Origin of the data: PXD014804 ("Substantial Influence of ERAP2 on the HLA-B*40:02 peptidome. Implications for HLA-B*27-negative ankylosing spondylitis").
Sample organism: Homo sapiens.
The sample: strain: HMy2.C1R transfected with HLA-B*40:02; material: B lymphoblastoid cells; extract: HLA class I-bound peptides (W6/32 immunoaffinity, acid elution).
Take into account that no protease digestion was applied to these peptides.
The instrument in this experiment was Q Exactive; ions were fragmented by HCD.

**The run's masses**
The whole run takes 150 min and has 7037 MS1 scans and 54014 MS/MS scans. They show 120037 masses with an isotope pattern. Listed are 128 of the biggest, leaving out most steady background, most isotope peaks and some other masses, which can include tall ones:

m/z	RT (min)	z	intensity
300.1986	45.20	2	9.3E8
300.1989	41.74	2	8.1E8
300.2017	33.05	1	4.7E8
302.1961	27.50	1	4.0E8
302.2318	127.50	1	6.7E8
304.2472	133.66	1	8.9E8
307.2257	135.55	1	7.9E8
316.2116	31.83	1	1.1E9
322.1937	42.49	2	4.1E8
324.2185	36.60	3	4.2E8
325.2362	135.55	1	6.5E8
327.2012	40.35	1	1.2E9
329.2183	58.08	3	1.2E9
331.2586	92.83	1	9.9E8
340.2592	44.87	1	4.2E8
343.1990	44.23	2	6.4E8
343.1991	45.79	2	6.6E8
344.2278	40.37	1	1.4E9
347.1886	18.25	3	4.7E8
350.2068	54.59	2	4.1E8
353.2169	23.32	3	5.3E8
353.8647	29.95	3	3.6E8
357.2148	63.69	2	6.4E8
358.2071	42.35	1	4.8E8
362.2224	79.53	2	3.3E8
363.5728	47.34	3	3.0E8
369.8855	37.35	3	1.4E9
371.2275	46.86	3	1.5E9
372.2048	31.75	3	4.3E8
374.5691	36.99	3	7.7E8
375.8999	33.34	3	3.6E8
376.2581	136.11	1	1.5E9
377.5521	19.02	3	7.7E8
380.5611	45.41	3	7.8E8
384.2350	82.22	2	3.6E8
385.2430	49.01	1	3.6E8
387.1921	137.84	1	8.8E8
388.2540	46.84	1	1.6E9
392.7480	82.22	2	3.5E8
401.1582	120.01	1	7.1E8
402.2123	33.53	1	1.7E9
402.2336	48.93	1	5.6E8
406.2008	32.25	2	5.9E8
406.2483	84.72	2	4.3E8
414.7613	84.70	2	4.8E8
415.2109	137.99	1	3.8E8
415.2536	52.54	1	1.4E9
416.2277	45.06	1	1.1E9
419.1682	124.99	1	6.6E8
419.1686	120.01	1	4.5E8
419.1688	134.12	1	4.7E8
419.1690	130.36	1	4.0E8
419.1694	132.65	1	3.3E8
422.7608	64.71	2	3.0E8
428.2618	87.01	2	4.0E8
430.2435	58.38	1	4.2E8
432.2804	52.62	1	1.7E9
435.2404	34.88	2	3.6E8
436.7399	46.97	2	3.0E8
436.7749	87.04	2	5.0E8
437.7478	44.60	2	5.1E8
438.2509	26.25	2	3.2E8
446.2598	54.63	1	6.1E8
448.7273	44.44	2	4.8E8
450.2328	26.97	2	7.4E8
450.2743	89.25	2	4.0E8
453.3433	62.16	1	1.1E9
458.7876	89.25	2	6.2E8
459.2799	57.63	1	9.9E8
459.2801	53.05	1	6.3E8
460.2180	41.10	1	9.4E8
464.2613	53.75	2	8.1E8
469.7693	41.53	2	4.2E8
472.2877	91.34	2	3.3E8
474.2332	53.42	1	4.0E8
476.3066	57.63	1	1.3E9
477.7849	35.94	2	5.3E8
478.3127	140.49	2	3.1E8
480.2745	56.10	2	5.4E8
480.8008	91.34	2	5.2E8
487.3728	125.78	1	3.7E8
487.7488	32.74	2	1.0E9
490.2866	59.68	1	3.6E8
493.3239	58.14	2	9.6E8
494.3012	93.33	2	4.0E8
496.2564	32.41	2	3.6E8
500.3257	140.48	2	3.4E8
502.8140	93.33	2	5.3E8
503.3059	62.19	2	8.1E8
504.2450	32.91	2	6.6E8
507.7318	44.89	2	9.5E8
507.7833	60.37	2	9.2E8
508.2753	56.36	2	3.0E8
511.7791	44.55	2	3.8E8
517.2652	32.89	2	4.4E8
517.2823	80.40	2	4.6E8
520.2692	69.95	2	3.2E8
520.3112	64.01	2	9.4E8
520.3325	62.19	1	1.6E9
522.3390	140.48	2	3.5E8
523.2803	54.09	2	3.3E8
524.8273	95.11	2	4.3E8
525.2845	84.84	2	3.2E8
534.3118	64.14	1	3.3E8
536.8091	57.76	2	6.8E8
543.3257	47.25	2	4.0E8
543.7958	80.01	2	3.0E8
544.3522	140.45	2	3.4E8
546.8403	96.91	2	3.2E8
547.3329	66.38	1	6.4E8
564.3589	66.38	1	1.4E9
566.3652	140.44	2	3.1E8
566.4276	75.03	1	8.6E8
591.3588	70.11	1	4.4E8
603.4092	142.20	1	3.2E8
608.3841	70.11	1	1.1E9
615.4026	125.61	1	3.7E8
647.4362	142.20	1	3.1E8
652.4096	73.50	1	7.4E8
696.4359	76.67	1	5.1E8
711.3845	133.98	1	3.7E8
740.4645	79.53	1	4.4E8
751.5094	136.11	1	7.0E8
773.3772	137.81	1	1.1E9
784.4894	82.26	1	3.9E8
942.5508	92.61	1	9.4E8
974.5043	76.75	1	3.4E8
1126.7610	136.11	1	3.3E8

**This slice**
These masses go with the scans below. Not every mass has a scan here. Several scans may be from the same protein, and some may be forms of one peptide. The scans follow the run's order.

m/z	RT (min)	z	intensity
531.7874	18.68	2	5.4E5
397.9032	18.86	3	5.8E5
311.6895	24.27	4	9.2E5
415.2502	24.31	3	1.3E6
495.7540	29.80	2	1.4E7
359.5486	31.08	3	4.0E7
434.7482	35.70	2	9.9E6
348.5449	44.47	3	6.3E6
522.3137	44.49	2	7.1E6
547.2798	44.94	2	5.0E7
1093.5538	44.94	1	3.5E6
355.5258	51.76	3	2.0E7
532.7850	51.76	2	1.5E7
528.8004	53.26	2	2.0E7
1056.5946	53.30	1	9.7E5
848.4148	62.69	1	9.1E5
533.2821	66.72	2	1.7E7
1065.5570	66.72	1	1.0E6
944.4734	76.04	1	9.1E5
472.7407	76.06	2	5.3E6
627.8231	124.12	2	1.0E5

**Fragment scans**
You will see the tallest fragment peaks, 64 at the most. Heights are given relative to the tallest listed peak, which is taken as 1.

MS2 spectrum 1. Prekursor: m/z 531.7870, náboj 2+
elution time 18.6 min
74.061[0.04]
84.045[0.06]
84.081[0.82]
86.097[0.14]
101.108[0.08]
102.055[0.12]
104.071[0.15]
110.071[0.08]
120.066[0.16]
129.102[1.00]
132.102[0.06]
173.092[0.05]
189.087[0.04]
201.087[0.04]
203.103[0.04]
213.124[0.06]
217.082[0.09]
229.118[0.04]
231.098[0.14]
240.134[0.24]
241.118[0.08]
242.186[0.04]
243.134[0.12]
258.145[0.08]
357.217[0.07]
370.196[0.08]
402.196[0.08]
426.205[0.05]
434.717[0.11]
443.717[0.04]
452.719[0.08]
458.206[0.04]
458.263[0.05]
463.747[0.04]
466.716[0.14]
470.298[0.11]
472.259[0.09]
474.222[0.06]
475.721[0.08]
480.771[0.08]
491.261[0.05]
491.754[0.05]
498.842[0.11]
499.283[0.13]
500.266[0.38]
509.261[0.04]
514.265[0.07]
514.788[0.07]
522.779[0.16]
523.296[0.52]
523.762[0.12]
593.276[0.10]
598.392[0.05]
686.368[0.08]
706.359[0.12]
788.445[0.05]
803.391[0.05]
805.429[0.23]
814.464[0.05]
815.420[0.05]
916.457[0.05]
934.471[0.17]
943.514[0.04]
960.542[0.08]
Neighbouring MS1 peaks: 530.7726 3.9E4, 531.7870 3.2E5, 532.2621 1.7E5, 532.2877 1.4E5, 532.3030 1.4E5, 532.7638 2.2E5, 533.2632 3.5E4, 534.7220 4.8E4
Peptide matches:
1) KEVLKSEET (confidence 0.99)
Labelled peaks:
| m/z | ion |
|---|---|
| 74.06 | Imm-T |
| 84.05 | Imm-E-H2O |
| 84.08 | Imm-K-NH3 |
| 86.10 | Imm-L/I |
| 101.11 | a1 |
| 102.06 | y1-H2O |
| 120.07 | y1 |
| 231.10 | y2-H2O |
| 240.13 | b2-H2O |
| 241.12 | b2-NH3 |
| 258.15 | b2 |
| 357.22 | b3 |
| 458.26 | internal LKSE |
| 463.75 | b8-NH3^2+ |
| 470.30 | b4 |
| 472.26 | b8^2+ |
| 474.22 | internal KSEE |
| 522.78 | p-H2O^2+ |
| 593.28 | y5 |
| 598.39 | b5 |
| 706.36 | y6 |
| 805.43 | y7 |
| 814.46 | b7 |
| 916.46 | y8-H2O |
| 934.47 | y8 |
| 943.51 | b8 |

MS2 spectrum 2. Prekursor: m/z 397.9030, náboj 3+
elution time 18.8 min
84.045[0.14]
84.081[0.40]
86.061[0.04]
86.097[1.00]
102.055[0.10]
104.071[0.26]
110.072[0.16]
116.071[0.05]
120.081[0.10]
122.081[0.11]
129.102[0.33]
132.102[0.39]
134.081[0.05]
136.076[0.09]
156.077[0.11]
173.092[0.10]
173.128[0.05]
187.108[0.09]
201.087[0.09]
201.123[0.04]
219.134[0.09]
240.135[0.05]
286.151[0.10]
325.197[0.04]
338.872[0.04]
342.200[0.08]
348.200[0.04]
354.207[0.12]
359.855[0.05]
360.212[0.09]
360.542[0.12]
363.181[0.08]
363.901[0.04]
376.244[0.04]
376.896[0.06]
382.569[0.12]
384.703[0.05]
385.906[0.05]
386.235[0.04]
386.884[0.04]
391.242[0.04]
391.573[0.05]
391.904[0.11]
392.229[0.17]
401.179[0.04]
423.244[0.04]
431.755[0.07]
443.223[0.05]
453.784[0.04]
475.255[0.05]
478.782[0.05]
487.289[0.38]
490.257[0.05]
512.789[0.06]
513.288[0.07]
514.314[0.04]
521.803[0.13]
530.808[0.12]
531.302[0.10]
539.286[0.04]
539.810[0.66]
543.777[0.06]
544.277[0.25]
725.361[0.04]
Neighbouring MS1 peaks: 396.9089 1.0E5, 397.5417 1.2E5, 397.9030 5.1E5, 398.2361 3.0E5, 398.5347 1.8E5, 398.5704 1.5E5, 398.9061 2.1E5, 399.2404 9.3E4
Peptide matches:
1) REKRFQKSL (confidence 0.95)
Labelled peaks:
| m/z | ion |
|---|---|
| 84.05 | Imm-E-H2O |
| 84.08 | Imm-K-NH3 |
| 86.10 | Imm-L/I |
| 102.06 | Imm-E |
| 120.08 | Imm-F |
| 132.10 | y1 |
| 201.12 | y2-H2O |
| 219.13 | y2 |
| 286.15 | b2 |
| 391.90 | p-H2O^3+ |
| 392.23 | p-NH3^3+ |
| 423.24 | b6^2+ |
| 453.78 | y7^2+ |
| 478.78 | b7-NH3^2+ |
| 487.29 | b7^2+ |
| 521.80 | b8-H2O^2+ |
| 530.81 | b8^2+ |

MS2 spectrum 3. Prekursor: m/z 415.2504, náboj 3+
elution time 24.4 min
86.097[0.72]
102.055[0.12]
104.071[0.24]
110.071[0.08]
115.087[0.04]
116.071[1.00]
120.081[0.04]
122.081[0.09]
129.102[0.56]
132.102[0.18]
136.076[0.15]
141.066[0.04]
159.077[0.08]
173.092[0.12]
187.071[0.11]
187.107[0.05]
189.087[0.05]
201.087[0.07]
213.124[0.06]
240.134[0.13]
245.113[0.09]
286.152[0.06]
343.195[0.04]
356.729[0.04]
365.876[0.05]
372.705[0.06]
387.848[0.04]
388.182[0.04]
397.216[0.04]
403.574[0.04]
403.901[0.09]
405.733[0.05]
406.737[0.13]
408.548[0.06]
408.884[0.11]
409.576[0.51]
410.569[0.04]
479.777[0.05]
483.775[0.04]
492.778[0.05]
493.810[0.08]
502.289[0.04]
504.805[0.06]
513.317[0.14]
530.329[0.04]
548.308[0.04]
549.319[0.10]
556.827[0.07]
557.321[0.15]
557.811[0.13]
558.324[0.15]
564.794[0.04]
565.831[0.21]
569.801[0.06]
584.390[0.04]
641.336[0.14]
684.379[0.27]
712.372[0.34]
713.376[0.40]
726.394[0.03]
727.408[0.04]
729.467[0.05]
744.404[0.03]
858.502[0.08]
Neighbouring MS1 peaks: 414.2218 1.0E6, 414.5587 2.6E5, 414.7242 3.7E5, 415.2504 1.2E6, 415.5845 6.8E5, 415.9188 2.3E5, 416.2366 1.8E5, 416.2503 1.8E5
Peptide matches:
1) KEKEALREKL (confidence 0.99)
Labelled peaks:
| m/z | ion |
|---|---|
| 86.10 | Imm-L/I |
| 102.06 | Imm-E |
| 132.10 | y1 |
| 240.13 | b2-H2O |
| 409.58 | p-NH3^3+ |
| 483.78 | b8-H2O^2+ |
| 492.78 | b8^2+ |
| 493.81 | y8^2+ |
| 548.31 | b9-NH3^2+ |
| 549.32 | y9-H2O^2+ |
| 556.83 | b9^2+ |
| 558.32 | y9^2+ |
| 729.47 | y6 |
| 858.50 | y7 |

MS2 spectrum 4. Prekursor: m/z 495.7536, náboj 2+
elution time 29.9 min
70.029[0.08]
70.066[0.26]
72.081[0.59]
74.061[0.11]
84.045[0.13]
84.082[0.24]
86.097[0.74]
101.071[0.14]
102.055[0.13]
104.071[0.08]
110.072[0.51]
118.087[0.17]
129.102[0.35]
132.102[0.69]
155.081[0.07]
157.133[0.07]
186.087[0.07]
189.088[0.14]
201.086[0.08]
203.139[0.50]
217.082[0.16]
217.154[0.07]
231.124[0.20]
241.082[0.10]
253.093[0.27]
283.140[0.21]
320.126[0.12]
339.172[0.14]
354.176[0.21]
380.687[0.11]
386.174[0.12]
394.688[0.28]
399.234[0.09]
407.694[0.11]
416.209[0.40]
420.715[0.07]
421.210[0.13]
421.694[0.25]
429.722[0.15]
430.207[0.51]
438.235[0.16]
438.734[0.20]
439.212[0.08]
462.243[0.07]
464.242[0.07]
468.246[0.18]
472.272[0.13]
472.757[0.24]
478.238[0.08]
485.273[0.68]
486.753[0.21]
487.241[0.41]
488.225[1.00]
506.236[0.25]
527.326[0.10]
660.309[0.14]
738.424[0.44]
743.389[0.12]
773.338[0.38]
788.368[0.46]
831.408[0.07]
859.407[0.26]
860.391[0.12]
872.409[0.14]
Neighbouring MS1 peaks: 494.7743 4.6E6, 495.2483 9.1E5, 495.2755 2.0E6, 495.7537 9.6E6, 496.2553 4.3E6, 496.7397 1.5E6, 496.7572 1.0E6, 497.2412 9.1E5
Peptide matches:
1) [Gln->pyro-Glu]-QEKHPGQAL (confidence 0.99)
Labelled peaks:
| m/z | ion |
|---|---|
| 70.07 | Imm-P |
| 84.05 | a1 |
| 84.08 | Imm-K-NH3 |
| 86.10 | Imm-L/I |
| 101.07 | Imm-Q |
| 102.06 | Imm-E |
| 110.07 | Imm-H |
| 132.10 | y1 |
| 155.08 | internal PG |
| 186.09 | internal GQ |
| 203.14 | y2 |
| 241.08 | b2 |
| 283.14 | internal PGQ |
| 354.18 | internal PGQA |
| 386.17 | b7-NH3^2+ |
| 394.69 | b7^2+ |
| 421.69 | b8-NH3^2+ |
| 430.21 | b8^2+ |
| 468.25 | y5-NH3 |
| 478.24 | a4 |
| 485.27 | y5 |
| 486.75 | p-H2O^2+ |
| 487.24 | p-NH3^2+ |
| 488.23 | b4-H2O |
| 506.24 | b4 |
| 660.31 | b6 |
| 788.37 | b7 |
| 831.41 | a8 |
| 859.41 | b8 |

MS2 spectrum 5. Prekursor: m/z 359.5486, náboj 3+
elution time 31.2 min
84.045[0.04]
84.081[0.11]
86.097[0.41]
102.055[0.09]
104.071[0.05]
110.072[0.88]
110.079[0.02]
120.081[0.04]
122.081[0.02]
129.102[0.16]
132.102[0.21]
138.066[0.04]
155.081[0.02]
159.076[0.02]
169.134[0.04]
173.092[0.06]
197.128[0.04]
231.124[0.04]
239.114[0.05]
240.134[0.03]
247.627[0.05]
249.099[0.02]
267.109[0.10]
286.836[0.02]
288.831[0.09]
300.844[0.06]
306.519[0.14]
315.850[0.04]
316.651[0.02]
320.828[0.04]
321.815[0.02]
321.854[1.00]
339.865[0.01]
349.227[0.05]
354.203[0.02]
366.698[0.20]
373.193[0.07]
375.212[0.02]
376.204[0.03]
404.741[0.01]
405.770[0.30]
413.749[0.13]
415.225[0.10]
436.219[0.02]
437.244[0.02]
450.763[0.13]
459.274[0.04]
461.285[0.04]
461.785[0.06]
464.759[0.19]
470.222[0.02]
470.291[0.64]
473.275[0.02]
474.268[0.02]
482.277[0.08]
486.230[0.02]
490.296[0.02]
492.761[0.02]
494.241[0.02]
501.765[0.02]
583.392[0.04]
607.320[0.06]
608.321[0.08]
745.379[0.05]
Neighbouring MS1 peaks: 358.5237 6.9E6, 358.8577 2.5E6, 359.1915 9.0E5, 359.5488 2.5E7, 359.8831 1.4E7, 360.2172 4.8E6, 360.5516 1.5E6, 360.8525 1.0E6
Peptide matches: no confident match

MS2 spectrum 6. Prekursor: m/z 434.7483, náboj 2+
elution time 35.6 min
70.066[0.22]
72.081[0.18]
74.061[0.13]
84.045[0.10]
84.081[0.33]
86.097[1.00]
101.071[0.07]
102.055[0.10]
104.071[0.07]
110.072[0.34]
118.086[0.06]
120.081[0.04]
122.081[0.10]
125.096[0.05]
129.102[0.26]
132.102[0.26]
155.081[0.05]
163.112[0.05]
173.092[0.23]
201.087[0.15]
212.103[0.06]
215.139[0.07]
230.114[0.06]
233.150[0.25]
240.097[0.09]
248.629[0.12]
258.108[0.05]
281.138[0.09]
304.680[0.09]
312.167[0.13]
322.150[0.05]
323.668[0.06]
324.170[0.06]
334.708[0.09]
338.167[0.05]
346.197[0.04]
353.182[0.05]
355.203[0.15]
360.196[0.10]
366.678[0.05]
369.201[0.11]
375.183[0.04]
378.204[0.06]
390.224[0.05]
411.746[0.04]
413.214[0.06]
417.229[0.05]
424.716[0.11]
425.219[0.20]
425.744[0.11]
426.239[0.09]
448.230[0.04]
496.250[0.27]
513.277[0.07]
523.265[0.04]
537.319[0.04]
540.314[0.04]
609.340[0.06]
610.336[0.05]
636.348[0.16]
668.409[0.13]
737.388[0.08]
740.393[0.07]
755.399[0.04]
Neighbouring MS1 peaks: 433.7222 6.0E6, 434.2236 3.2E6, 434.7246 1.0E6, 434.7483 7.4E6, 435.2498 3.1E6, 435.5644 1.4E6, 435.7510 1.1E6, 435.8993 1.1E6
Peptide matches:
1) AEKHGLTL (confidence 0.45)
Labelled peaks:
| m/z | ion |
|---|---|
| 74.06 | Imm-T |
| 84.05 | Imm-E-H2O |
| 84.08 | Imm-K-NH3 |
| 86.10 | Imm-L/I |
| 102.06 | Imm-E |
| 110.07 | Imm-H |
| 132.10 | y1 |
| 173.09 | a2 |
| 201.09 | b2 |
| 215.14 | y2-H2O |
| 233.15 | y2 |
| 334.71 | y6^2+ |
| 360.20 | b7-H2O^2+ |
| 369.20 | b7^2+ |
| 390.22 | y7-H2O^2+ |
| 425.74 | p-H2O^2+ |
| 426.24 | p-NH3^2+ |
| 448.23 | b4-H2O |
| 523.27 | b5 |
| 540.31 | y5 |
| 636.35 | b6 |
| 668.41 | y6 |
| 737.39 | b7 |

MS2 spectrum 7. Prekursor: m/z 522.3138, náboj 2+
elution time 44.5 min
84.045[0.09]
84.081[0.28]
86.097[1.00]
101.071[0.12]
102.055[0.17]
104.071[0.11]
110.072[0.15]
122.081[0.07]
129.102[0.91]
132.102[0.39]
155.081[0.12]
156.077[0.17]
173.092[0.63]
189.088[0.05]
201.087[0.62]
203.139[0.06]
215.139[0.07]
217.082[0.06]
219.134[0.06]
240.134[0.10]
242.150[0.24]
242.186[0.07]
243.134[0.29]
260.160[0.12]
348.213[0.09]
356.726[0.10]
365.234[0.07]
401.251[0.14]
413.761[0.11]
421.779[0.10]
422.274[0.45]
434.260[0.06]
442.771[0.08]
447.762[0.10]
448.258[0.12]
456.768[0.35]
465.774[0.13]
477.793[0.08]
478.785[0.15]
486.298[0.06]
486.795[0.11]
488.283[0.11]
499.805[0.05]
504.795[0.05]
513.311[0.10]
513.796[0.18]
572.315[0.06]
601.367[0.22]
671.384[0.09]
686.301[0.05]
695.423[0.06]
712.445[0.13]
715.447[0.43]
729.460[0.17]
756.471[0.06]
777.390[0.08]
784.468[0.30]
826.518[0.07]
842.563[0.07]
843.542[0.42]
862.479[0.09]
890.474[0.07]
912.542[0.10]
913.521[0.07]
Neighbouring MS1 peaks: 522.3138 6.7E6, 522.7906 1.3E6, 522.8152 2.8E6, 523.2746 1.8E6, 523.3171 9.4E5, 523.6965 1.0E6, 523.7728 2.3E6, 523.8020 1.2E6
Peptide matches:
1) AEKSRVLQL (confidence 0.99)
Labelled peaks:
| m/z | ion |
|---|---|
| 84.05 | Imm-E-H2O |
| 84.08 | Imm-K-NH3 |
| 86.10 | Imm-L/I |
| 101.07 | Imm-Q |
| 102.06 | Imm-E |
| 132.10 | y1 |
| 173.09 | a2 |
| 201.09 | b2 |
| 242.15 | y2-H2O |
| 243.13 | y2-NH3 |
| 260.16 | y2 |
| 413.76 | y7-NH3^2+ |
| 422.27 | y7^2+ |
| 447.76 | b8-H2O^2+ |
| 448.26 | b8-NH3^2+ |
| 456.77 | b8^2+ |
| 477.79 | y8-H2O^2+ |
| 486.80 | y8^2+ |
| 513.31 | p-H2O^2+ |
| 513.80 | p-NH3^2+ |
| 572.32 | b5 |
| 671.38 | b6 |
| 715.45 | y6 |
| 756.47 | a7 |
| 784.47 | b7 |
| 826.52 | y7-NH3 |
| 843.54 | y7 |

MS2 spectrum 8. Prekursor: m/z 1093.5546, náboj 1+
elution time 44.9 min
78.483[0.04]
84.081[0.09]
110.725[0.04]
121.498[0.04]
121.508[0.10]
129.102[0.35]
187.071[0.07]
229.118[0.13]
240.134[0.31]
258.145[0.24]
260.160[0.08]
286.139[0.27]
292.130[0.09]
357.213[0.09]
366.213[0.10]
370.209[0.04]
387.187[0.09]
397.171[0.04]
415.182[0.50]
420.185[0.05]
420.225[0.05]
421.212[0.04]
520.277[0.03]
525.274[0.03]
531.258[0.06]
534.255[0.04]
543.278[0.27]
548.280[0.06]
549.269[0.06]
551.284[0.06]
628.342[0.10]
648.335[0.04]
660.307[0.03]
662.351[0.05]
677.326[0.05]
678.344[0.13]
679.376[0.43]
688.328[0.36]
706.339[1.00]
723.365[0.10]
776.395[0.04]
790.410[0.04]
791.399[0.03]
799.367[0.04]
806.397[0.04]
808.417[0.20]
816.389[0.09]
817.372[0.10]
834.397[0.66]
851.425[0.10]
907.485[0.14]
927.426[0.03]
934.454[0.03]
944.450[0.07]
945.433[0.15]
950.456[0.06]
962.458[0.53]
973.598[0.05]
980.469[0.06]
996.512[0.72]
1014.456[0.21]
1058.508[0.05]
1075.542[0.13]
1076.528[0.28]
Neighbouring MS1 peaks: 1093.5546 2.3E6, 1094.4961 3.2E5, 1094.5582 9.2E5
Peptide matches:
1) GEVEKYQQL (confidence 0.99)
Labelled peaks:
| m/z | ion |
|---|---|
| 84.08 | Imm-K-NH3 |
| 187.07 | b2 |
| 229.12 | internal EV |
| 258.15 | a3 |
| 260.16 | y2 |
| 286.14 | b3 |
| 292.13 | internal YQ |
| 357.21 | internal VEK |
| 370.21 | y3-H2O |
| 387.19 | a4 |
| 397.17 | b4-H2O |
| 415.18 | b4 |
| 420.19 | internal YQQ |
| 420.23 | internal KYQ |
| 520.28 | internal VEKY |
| 534.26 | y4-NH3 |
| 543.28 | b5 |
| 548.28 | internal KYQQ |
| 549.27 | internal EKYQ |
| 551.28 | y4 |
| 662.35 | y5-NH3 |
| 678.34 | a6 |
| 679.38 | y5 |
| 688.33 | b6-H2O |
| 706.34 | b6 |
| 790.41 | y6-H2O |
| 791.40 | y6-NH3 |
| 808.42 | y6 |
| 816.39 | b7-H2O |
| 817.37 | b7-NH3 |
| 834.40 | b7 |
| 907.49 | y7 |
| 944.45 | b8-H2O |
| 945.43 | b8-NH3 |
| 962.46 | b8 |
| 1075.54 | p-H2O |
| 1076.53 | p-NH3 |

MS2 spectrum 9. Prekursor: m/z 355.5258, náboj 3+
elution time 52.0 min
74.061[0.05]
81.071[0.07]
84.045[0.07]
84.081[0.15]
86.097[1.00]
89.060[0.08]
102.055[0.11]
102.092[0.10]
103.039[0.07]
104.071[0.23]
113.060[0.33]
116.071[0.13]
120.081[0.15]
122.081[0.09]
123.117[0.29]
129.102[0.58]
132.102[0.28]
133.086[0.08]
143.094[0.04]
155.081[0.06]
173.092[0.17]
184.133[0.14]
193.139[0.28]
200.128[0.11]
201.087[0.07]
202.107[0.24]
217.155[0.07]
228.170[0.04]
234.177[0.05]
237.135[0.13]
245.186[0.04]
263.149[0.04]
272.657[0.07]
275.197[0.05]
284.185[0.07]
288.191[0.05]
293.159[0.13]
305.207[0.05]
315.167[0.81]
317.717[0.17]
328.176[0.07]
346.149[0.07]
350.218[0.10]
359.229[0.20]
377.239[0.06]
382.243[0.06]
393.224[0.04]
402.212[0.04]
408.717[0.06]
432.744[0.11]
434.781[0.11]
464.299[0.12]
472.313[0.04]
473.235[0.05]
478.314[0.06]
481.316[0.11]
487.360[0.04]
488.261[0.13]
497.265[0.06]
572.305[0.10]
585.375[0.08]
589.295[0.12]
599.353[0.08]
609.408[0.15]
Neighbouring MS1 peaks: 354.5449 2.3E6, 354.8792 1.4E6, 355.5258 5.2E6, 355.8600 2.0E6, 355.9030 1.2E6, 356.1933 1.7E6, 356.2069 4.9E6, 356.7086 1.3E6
Peptide matches:
1) AEDDFKKVL (confidence 0.99)
Labelled peaks:
| m/z | ion |
|---|---|
| 84.05 | Imm-E-H2O |
| 84.08 | Imm-K-NH3 |
| 86.10 | Imm-L/I |
| 102.06 | Imm-E |
| 120.08 | Imm-F |
| 132.10 | y1 |
| 173.09 | a2 |
| 201.09 | b2 |
| 317.72 | y5^2+ |
| 432.74 | y7^2+ |
| 487.36 | y4 |
| 488.26 | y8-H2O^2+ |
| 497.27 | y8^2+ |

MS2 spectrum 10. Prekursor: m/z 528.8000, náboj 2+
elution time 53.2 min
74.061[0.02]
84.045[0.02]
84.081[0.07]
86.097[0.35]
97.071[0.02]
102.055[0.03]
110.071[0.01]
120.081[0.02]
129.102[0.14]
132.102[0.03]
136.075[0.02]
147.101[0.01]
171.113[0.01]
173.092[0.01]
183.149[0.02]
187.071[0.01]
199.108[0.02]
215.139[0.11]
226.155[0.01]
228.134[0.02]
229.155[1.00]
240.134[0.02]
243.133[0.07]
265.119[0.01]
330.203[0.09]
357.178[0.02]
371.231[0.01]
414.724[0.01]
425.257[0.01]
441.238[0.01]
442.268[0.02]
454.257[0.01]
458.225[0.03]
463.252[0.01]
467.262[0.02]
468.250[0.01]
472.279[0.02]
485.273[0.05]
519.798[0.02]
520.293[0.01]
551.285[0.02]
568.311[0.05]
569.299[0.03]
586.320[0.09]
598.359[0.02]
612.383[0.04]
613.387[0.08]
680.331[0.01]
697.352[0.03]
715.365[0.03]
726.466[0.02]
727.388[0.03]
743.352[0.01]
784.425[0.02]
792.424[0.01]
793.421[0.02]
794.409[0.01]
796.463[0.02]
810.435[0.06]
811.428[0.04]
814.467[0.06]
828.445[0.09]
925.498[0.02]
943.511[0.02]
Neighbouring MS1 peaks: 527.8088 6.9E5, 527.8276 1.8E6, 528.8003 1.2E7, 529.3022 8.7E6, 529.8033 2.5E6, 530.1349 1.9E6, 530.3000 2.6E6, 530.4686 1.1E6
Peptide matches:
1) IEKNLETPL (confidence 0.99)
Labelled peaks:
| m/z | ion |
|---|---|
| 74.06 | Imm-T |
| 84.05 | Imm-E-H2O |
| 84.08 | Imm-K-NH3 |
| 86.10 | Imm-L/I |
| 102.06 | Imm-E |
| 132.10 | y1 |
| 171.11 | internal TP-CO |
| 199.11 | internal TP |
| 215.14 | a2 |
| 228.13 | internal NL |
| 229.16 | y2 |
| 243.13 | b2 |
| 330.20 | y3 |
| 357.18 | internal NLE |
| 371.23 | b3 |
| 414.72 | b7^2+ |
| 441.24 | y4-H2O |
| 458.23 | internal NLET |
| 463.25 | b8^2+ |
| 467.26 | b4-H2O |
| 468.25 | b4-NH3 |
| 485.27 | b4 |
| 519.80 | p-H2O^2+ |
| 520.29 | p-NH3^2+ |
| 598.36 | b5 |
| 727.39 | b6 |
| 796.46 | y7-H2O |
| 810.44 | b7-H2O |
| 811.43 | b7-NH3 |
| 814.47 | y7 |
| 828.45 | b7 |
| 925.50 | b8 |
| 943.51 | y8 |

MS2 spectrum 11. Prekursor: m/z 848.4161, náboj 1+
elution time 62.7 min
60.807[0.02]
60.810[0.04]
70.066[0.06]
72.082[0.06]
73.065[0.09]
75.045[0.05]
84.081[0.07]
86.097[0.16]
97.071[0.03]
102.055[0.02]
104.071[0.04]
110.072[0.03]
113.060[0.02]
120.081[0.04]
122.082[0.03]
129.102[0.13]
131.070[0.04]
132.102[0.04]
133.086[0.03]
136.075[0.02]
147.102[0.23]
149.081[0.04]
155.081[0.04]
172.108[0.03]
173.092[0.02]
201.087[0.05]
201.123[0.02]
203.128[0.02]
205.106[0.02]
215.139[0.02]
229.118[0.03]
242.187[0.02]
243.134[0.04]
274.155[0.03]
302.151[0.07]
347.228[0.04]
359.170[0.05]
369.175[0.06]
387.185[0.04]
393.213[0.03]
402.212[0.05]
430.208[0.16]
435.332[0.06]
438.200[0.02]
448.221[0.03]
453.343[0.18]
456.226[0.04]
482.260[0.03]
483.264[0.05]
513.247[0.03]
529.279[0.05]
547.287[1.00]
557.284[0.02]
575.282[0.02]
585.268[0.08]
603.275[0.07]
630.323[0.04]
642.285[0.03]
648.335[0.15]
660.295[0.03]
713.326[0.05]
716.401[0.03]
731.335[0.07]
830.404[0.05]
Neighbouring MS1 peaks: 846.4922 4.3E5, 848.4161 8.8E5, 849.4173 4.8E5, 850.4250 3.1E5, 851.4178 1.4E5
Peptide matches:
1) AETPGFGAV (confidence 0.99)
Labelled peaks:
| m/z | ion |
|---|---|
| 70.07 | Imm-P |
| 72.08 | Imm-V |
| 102.06 | Imm-E |
| 120.08 | Imm-F |
| 155.08 | internal PG |
| 173.09 | a2 |
| 201.09 | b2 |
| 302.15 | internal PGF |
| 359.17 | internal PGFG |
| 393.21 | y4 |
| 430.21 | internal PGFGA |
| 438.20 | b5-H2O |
| 547.29 | y6 |
| 575.28 | a6 |
| 585.27 | b6-H2O |
| 603.28 | b6 |
| 630.32 | y7-H2O |
| 642.29 | b7-H2O |
| 648.34 | y7 |
| 660.30 | b7 |
| 713.33 | b8-H2O |
| 731.34 | b8 |
| 830.40 | p-H2O |

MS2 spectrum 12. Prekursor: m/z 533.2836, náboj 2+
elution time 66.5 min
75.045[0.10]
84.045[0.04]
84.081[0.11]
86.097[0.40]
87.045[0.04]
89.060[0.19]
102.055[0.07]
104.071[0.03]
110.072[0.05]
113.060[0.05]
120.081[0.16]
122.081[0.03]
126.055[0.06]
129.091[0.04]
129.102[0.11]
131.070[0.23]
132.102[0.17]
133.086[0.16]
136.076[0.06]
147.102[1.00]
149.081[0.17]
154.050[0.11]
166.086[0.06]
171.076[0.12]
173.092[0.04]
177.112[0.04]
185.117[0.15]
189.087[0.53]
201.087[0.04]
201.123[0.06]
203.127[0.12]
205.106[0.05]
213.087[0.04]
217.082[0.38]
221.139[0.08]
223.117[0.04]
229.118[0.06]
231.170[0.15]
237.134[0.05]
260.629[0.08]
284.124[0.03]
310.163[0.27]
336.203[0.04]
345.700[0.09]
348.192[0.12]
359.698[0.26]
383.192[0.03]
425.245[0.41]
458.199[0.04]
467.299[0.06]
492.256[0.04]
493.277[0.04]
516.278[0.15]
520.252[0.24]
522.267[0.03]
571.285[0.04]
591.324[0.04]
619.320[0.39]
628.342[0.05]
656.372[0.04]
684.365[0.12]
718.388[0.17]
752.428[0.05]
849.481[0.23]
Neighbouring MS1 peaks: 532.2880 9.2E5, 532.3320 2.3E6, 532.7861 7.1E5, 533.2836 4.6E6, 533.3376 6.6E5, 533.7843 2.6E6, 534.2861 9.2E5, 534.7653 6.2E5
Peptide matches:
1) SEPDAVHVVL (confidence 0.98)
Labelled peaks:
| m/z | ion |
|---|---|
| 84.05 | Imm-E-H2O |
| 86.10 | Imm-L/I |
| 102.06 | Imm-E |
| 110.07 | Imm-H |
| 132.10 | y1 |
| 189.09 | a2 |
| 217.08 | b2 |
| 231.17 | y2 |
| 284.12 | internal PDA |
| 336.20 | internal VHV |
| 383.19 | internal PDAV |
| 425.25 | y8^2+ |
| 467.30 | y4 |
| 520.25 | internal PDAVH |
| 619.32 | internal PDAVHV |
| 752.43 | y7 |
| 849.48 | y8 |

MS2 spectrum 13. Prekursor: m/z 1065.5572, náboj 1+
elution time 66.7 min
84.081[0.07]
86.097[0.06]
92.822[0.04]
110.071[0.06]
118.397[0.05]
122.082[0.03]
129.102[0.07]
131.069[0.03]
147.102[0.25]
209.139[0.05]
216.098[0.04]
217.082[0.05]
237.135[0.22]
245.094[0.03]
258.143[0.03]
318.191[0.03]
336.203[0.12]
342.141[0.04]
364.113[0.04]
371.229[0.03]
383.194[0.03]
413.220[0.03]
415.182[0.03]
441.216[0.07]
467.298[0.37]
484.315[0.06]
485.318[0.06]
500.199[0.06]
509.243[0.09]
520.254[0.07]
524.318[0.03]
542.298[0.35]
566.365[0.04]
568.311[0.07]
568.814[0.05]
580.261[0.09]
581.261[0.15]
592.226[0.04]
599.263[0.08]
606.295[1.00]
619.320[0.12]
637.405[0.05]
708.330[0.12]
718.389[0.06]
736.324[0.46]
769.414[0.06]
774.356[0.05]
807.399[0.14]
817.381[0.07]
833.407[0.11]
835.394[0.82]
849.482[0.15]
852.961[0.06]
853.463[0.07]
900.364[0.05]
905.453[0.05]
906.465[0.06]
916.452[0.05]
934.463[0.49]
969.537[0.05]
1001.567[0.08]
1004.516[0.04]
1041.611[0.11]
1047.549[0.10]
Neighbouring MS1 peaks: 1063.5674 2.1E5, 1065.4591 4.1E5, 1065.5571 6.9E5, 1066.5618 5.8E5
The same neutral mass as scan 12, at another charge and at about the same time. The peaks in common include that scan's b2, y4 and y8.
Peptide matches:
1) SEPDAVHVVL (confidence 0.99)
Labelled peaks:
| m/z | ion |
|---|---|
| 86.10 | Imm-L/I |
| 110.07 | Imm-H |
| 209.14 | internal VH-CO |
| 217.08 | b2 |
| 237.14 | internal VH |
| 336.20 | internal VHV |
| 383.19 | internal PDAV |
| 467.30 | y4 |
| 500.20 | b5 |
| 520.25 | internal PDAVH |
| 566.37 | y5 |
| 581.26 | b6-H2O |
| 599.26 | b6 |
| 619.32 | internal PDAVHV |
| 637.41 | y6 |
| 708.33 | a7 |
| 736.32 | b7 |
| 807.40 | a8 |
| 817.38 | b8-H2O |
| 835.39 | b8 |
| 849.48 | y8 |
| 906.47 | a9 |
| 916.45 | b9-H2O |
| 934.46 | b9 |
| 1047.55 | p-H2O |

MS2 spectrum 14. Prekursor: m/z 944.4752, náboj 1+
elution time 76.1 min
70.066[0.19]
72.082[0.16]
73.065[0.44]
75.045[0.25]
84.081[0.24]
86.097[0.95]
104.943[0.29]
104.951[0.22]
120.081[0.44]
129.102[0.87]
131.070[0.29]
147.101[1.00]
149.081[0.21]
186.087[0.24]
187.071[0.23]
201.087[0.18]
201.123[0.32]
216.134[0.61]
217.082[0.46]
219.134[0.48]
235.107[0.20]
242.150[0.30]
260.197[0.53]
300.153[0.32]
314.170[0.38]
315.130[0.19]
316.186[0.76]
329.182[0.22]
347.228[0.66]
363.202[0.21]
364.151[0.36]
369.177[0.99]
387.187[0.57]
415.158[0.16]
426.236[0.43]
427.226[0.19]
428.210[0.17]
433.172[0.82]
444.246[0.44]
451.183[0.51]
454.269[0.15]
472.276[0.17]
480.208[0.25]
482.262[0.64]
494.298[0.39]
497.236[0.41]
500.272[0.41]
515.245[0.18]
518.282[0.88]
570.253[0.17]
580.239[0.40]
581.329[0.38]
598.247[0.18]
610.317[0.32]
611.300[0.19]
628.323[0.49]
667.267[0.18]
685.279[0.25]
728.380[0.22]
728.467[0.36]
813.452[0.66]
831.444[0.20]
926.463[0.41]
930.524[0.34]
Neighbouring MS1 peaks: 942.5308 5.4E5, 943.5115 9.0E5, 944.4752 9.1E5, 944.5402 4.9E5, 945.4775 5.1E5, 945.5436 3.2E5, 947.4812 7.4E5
Peptide matches:
1) SEFSFSKL (confidence 0.99)
Labelled peaks:
| m/z | ion |
|---|---|
| 84.08 | Imm-K-NH3 |
| 86.10 | Imm-L/I |
| 120.08 | Imm-F |
| 217.08 | b2 |
| 260.20 | y2 |
| 347.23 | y3 |
| 363.20 | internal FSK |
| 364.15 | b3 |
| 433.17 | b4-H2O |
| 451.18 | b4 |
| 494.30 | y4 |
| 570.25 | a5 |
| 580.24 | b5-H2O |
| 581.33 | y5 |
| 598.25 | b5 |
| 667.27 | b6-H2O |
| 685.28 | b6 |
| 926.46 | p-H2O |
Probable second peptide in the scan: GELSIQPSL (1+, m/z 943.51): b2 187.07, y2 219.13, b3 300.15, y3 316.19, b4 387.19, y4 444.25, b5 500.27

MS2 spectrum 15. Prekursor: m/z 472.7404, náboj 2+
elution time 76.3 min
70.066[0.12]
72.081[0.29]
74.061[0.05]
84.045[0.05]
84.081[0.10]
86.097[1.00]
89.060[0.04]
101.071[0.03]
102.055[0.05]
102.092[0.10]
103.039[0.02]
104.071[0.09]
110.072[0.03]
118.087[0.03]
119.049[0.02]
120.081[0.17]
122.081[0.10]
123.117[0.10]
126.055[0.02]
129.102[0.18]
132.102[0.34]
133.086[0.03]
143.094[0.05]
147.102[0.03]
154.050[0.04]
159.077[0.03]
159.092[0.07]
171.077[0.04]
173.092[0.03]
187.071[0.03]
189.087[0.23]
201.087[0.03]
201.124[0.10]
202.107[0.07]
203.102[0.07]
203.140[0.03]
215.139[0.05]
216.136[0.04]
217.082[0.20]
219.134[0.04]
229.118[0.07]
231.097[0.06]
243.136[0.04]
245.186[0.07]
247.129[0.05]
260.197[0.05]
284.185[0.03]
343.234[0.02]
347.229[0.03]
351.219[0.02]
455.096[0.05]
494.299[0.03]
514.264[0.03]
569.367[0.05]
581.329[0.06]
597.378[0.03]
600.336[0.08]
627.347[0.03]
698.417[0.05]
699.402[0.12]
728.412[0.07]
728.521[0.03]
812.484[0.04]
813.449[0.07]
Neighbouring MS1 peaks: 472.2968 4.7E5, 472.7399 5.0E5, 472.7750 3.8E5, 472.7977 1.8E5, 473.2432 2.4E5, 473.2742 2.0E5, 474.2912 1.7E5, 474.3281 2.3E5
The same neutral mass as scan 14, at another charge and at about the same time. The peaks in common include scan 14's b2, y2, y3, y4 and y5.
Peptide matches:
1) SEFSFSKL (confidence 0.99)
Labelled peaks:
| m/z | ion |
|---|---|
| 84.05 | Imm-E-H2O |
| 84.08 | Imm-K-NH3 |
| 86.10 | Imm-L/I |
| 102.06 | Imm-E |
| 120.08 | Imm-F |
| 132.10 | y1 |
| 189.09 | a2 |
| 216.14 | internal SK |
| 217.08 | b2 |
| 260.20 | y2 |
| 347.23 | y3 |
| 494.30 | y4 |
| 581.33 | y5 |

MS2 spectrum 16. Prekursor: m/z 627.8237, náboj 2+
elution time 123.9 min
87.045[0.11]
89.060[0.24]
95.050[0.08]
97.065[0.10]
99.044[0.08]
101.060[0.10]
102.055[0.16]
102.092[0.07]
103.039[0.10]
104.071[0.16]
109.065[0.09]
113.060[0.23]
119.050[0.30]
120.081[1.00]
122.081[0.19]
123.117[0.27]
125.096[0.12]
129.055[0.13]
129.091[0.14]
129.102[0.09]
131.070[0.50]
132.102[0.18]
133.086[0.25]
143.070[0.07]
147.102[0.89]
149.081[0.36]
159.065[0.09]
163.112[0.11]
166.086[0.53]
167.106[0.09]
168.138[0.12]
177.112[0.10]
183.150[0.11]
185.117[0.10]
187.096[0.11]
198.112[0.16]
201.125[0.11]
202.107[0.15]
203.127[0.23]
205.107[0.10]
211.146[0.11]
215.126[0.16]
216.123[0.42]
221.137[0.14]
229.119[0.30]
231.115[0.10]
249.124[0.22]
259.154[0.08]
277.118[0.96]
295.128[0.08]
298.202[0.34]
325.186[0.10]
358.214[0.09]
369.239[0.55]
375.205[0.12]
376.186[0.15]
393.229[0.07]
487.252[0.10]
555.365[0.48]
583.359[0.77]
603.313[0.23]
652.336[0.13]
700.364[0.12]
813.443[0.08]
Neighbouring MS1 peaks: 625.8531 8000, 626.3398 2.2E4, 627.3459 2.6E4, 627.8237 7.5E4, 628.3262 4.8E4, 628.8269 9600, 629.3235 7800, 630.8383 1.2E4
Peptide matches:
1) VEFINPIFEF (confidence 0.99)
Labelled peaks:
| m/z | ion |
|---|---|
| 102.06 | Imm-E |
| 120.08 | Imm-F |
| 166.09 | y1 |
| 201.13 | a2 |
| 229.12 | b2 |
| 277.12 | y2-H2O |
| 295.13 | y2 |
| 325.19 | internal INP |
| 358.21 | internal PIF |
| 375.21 | internal FIN |
| 376.19 | b3 |
| 487.25 | internal PIFE |
| 603.31 | b5 |
| 652.34 | y5 |
| 700.36 | b6 |
| 813.44 | b7 |

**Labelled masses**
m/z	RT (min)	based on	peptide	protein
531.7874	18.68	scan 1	KEVLKSEET	UBE2K
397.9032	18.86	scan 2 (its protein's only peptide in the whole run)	REKRFQKSL	THAP6 (rests on one peptide)
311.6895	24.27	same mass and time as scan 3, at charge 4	KEKEALREKL	CLIP2
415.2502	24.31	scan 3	KEKEALREKL	CLIP2
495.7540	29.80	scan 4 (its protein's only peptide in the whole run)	[Gln->pyro-Glu]-QEKHPGQAL	TGS1 (rests on one peptide)
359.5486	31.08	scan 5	no label	-
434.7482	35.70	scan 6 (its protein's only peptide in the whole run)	AEKHGLTL (only a guess)	EDC3, if the peptide is right (rests on one peptide)
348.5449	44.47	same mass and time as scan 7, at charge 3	AEKSRVLQL	CLIP2
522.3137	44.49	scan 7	AEKSRVLQL	CLIP2
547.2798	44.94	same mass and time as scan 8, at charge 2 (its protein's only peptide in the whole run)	GEVEKYQQL	PFDN6 (rests on one peptide)
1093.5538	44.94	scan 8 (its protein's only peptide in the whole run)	GEVEKYQQL	PFDN6 (rests on one peptide)
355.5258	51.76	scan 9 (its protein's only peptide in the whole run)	AEDDFKKVL	DNAJC3 (rests on one peptide)
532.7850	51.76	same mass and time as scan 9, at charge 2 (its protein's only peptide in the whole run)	AEDDFKKVL	DNAJC3 (rests on one peptide)
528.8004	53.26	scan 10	IEKNLETPL	AK2
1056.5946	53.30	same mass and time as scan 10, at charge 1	IEKNLETPL	AK2
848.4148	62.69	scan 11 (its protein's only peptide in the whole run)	AETPGFGAV	ZNF589 (rests on one peptide)
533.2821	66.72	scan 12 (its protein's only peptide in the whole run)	SEPDAVHVVL	GATD1 (rests on one peptide)
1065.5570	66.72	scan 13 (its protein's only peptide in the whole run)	SEPDAVHVVL	GATD1 (rests on one peptide)
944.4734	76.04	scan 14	SEFSFSKL	SPG11
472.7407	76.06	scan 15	SEFSFSKL	SPG11
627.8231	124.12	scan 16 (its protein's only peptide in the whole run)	VEFINPIFEF	NR1H3 (or a close relative) (rests on one peptide)

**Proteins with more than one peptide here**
- Scans 3 and 7: 2 peptides of CAP-Gly domain-containing linker protein 2 (CLIP2, Q9UDT6). These scans cover residues 500-508 and 680-689 of its 1046 residues.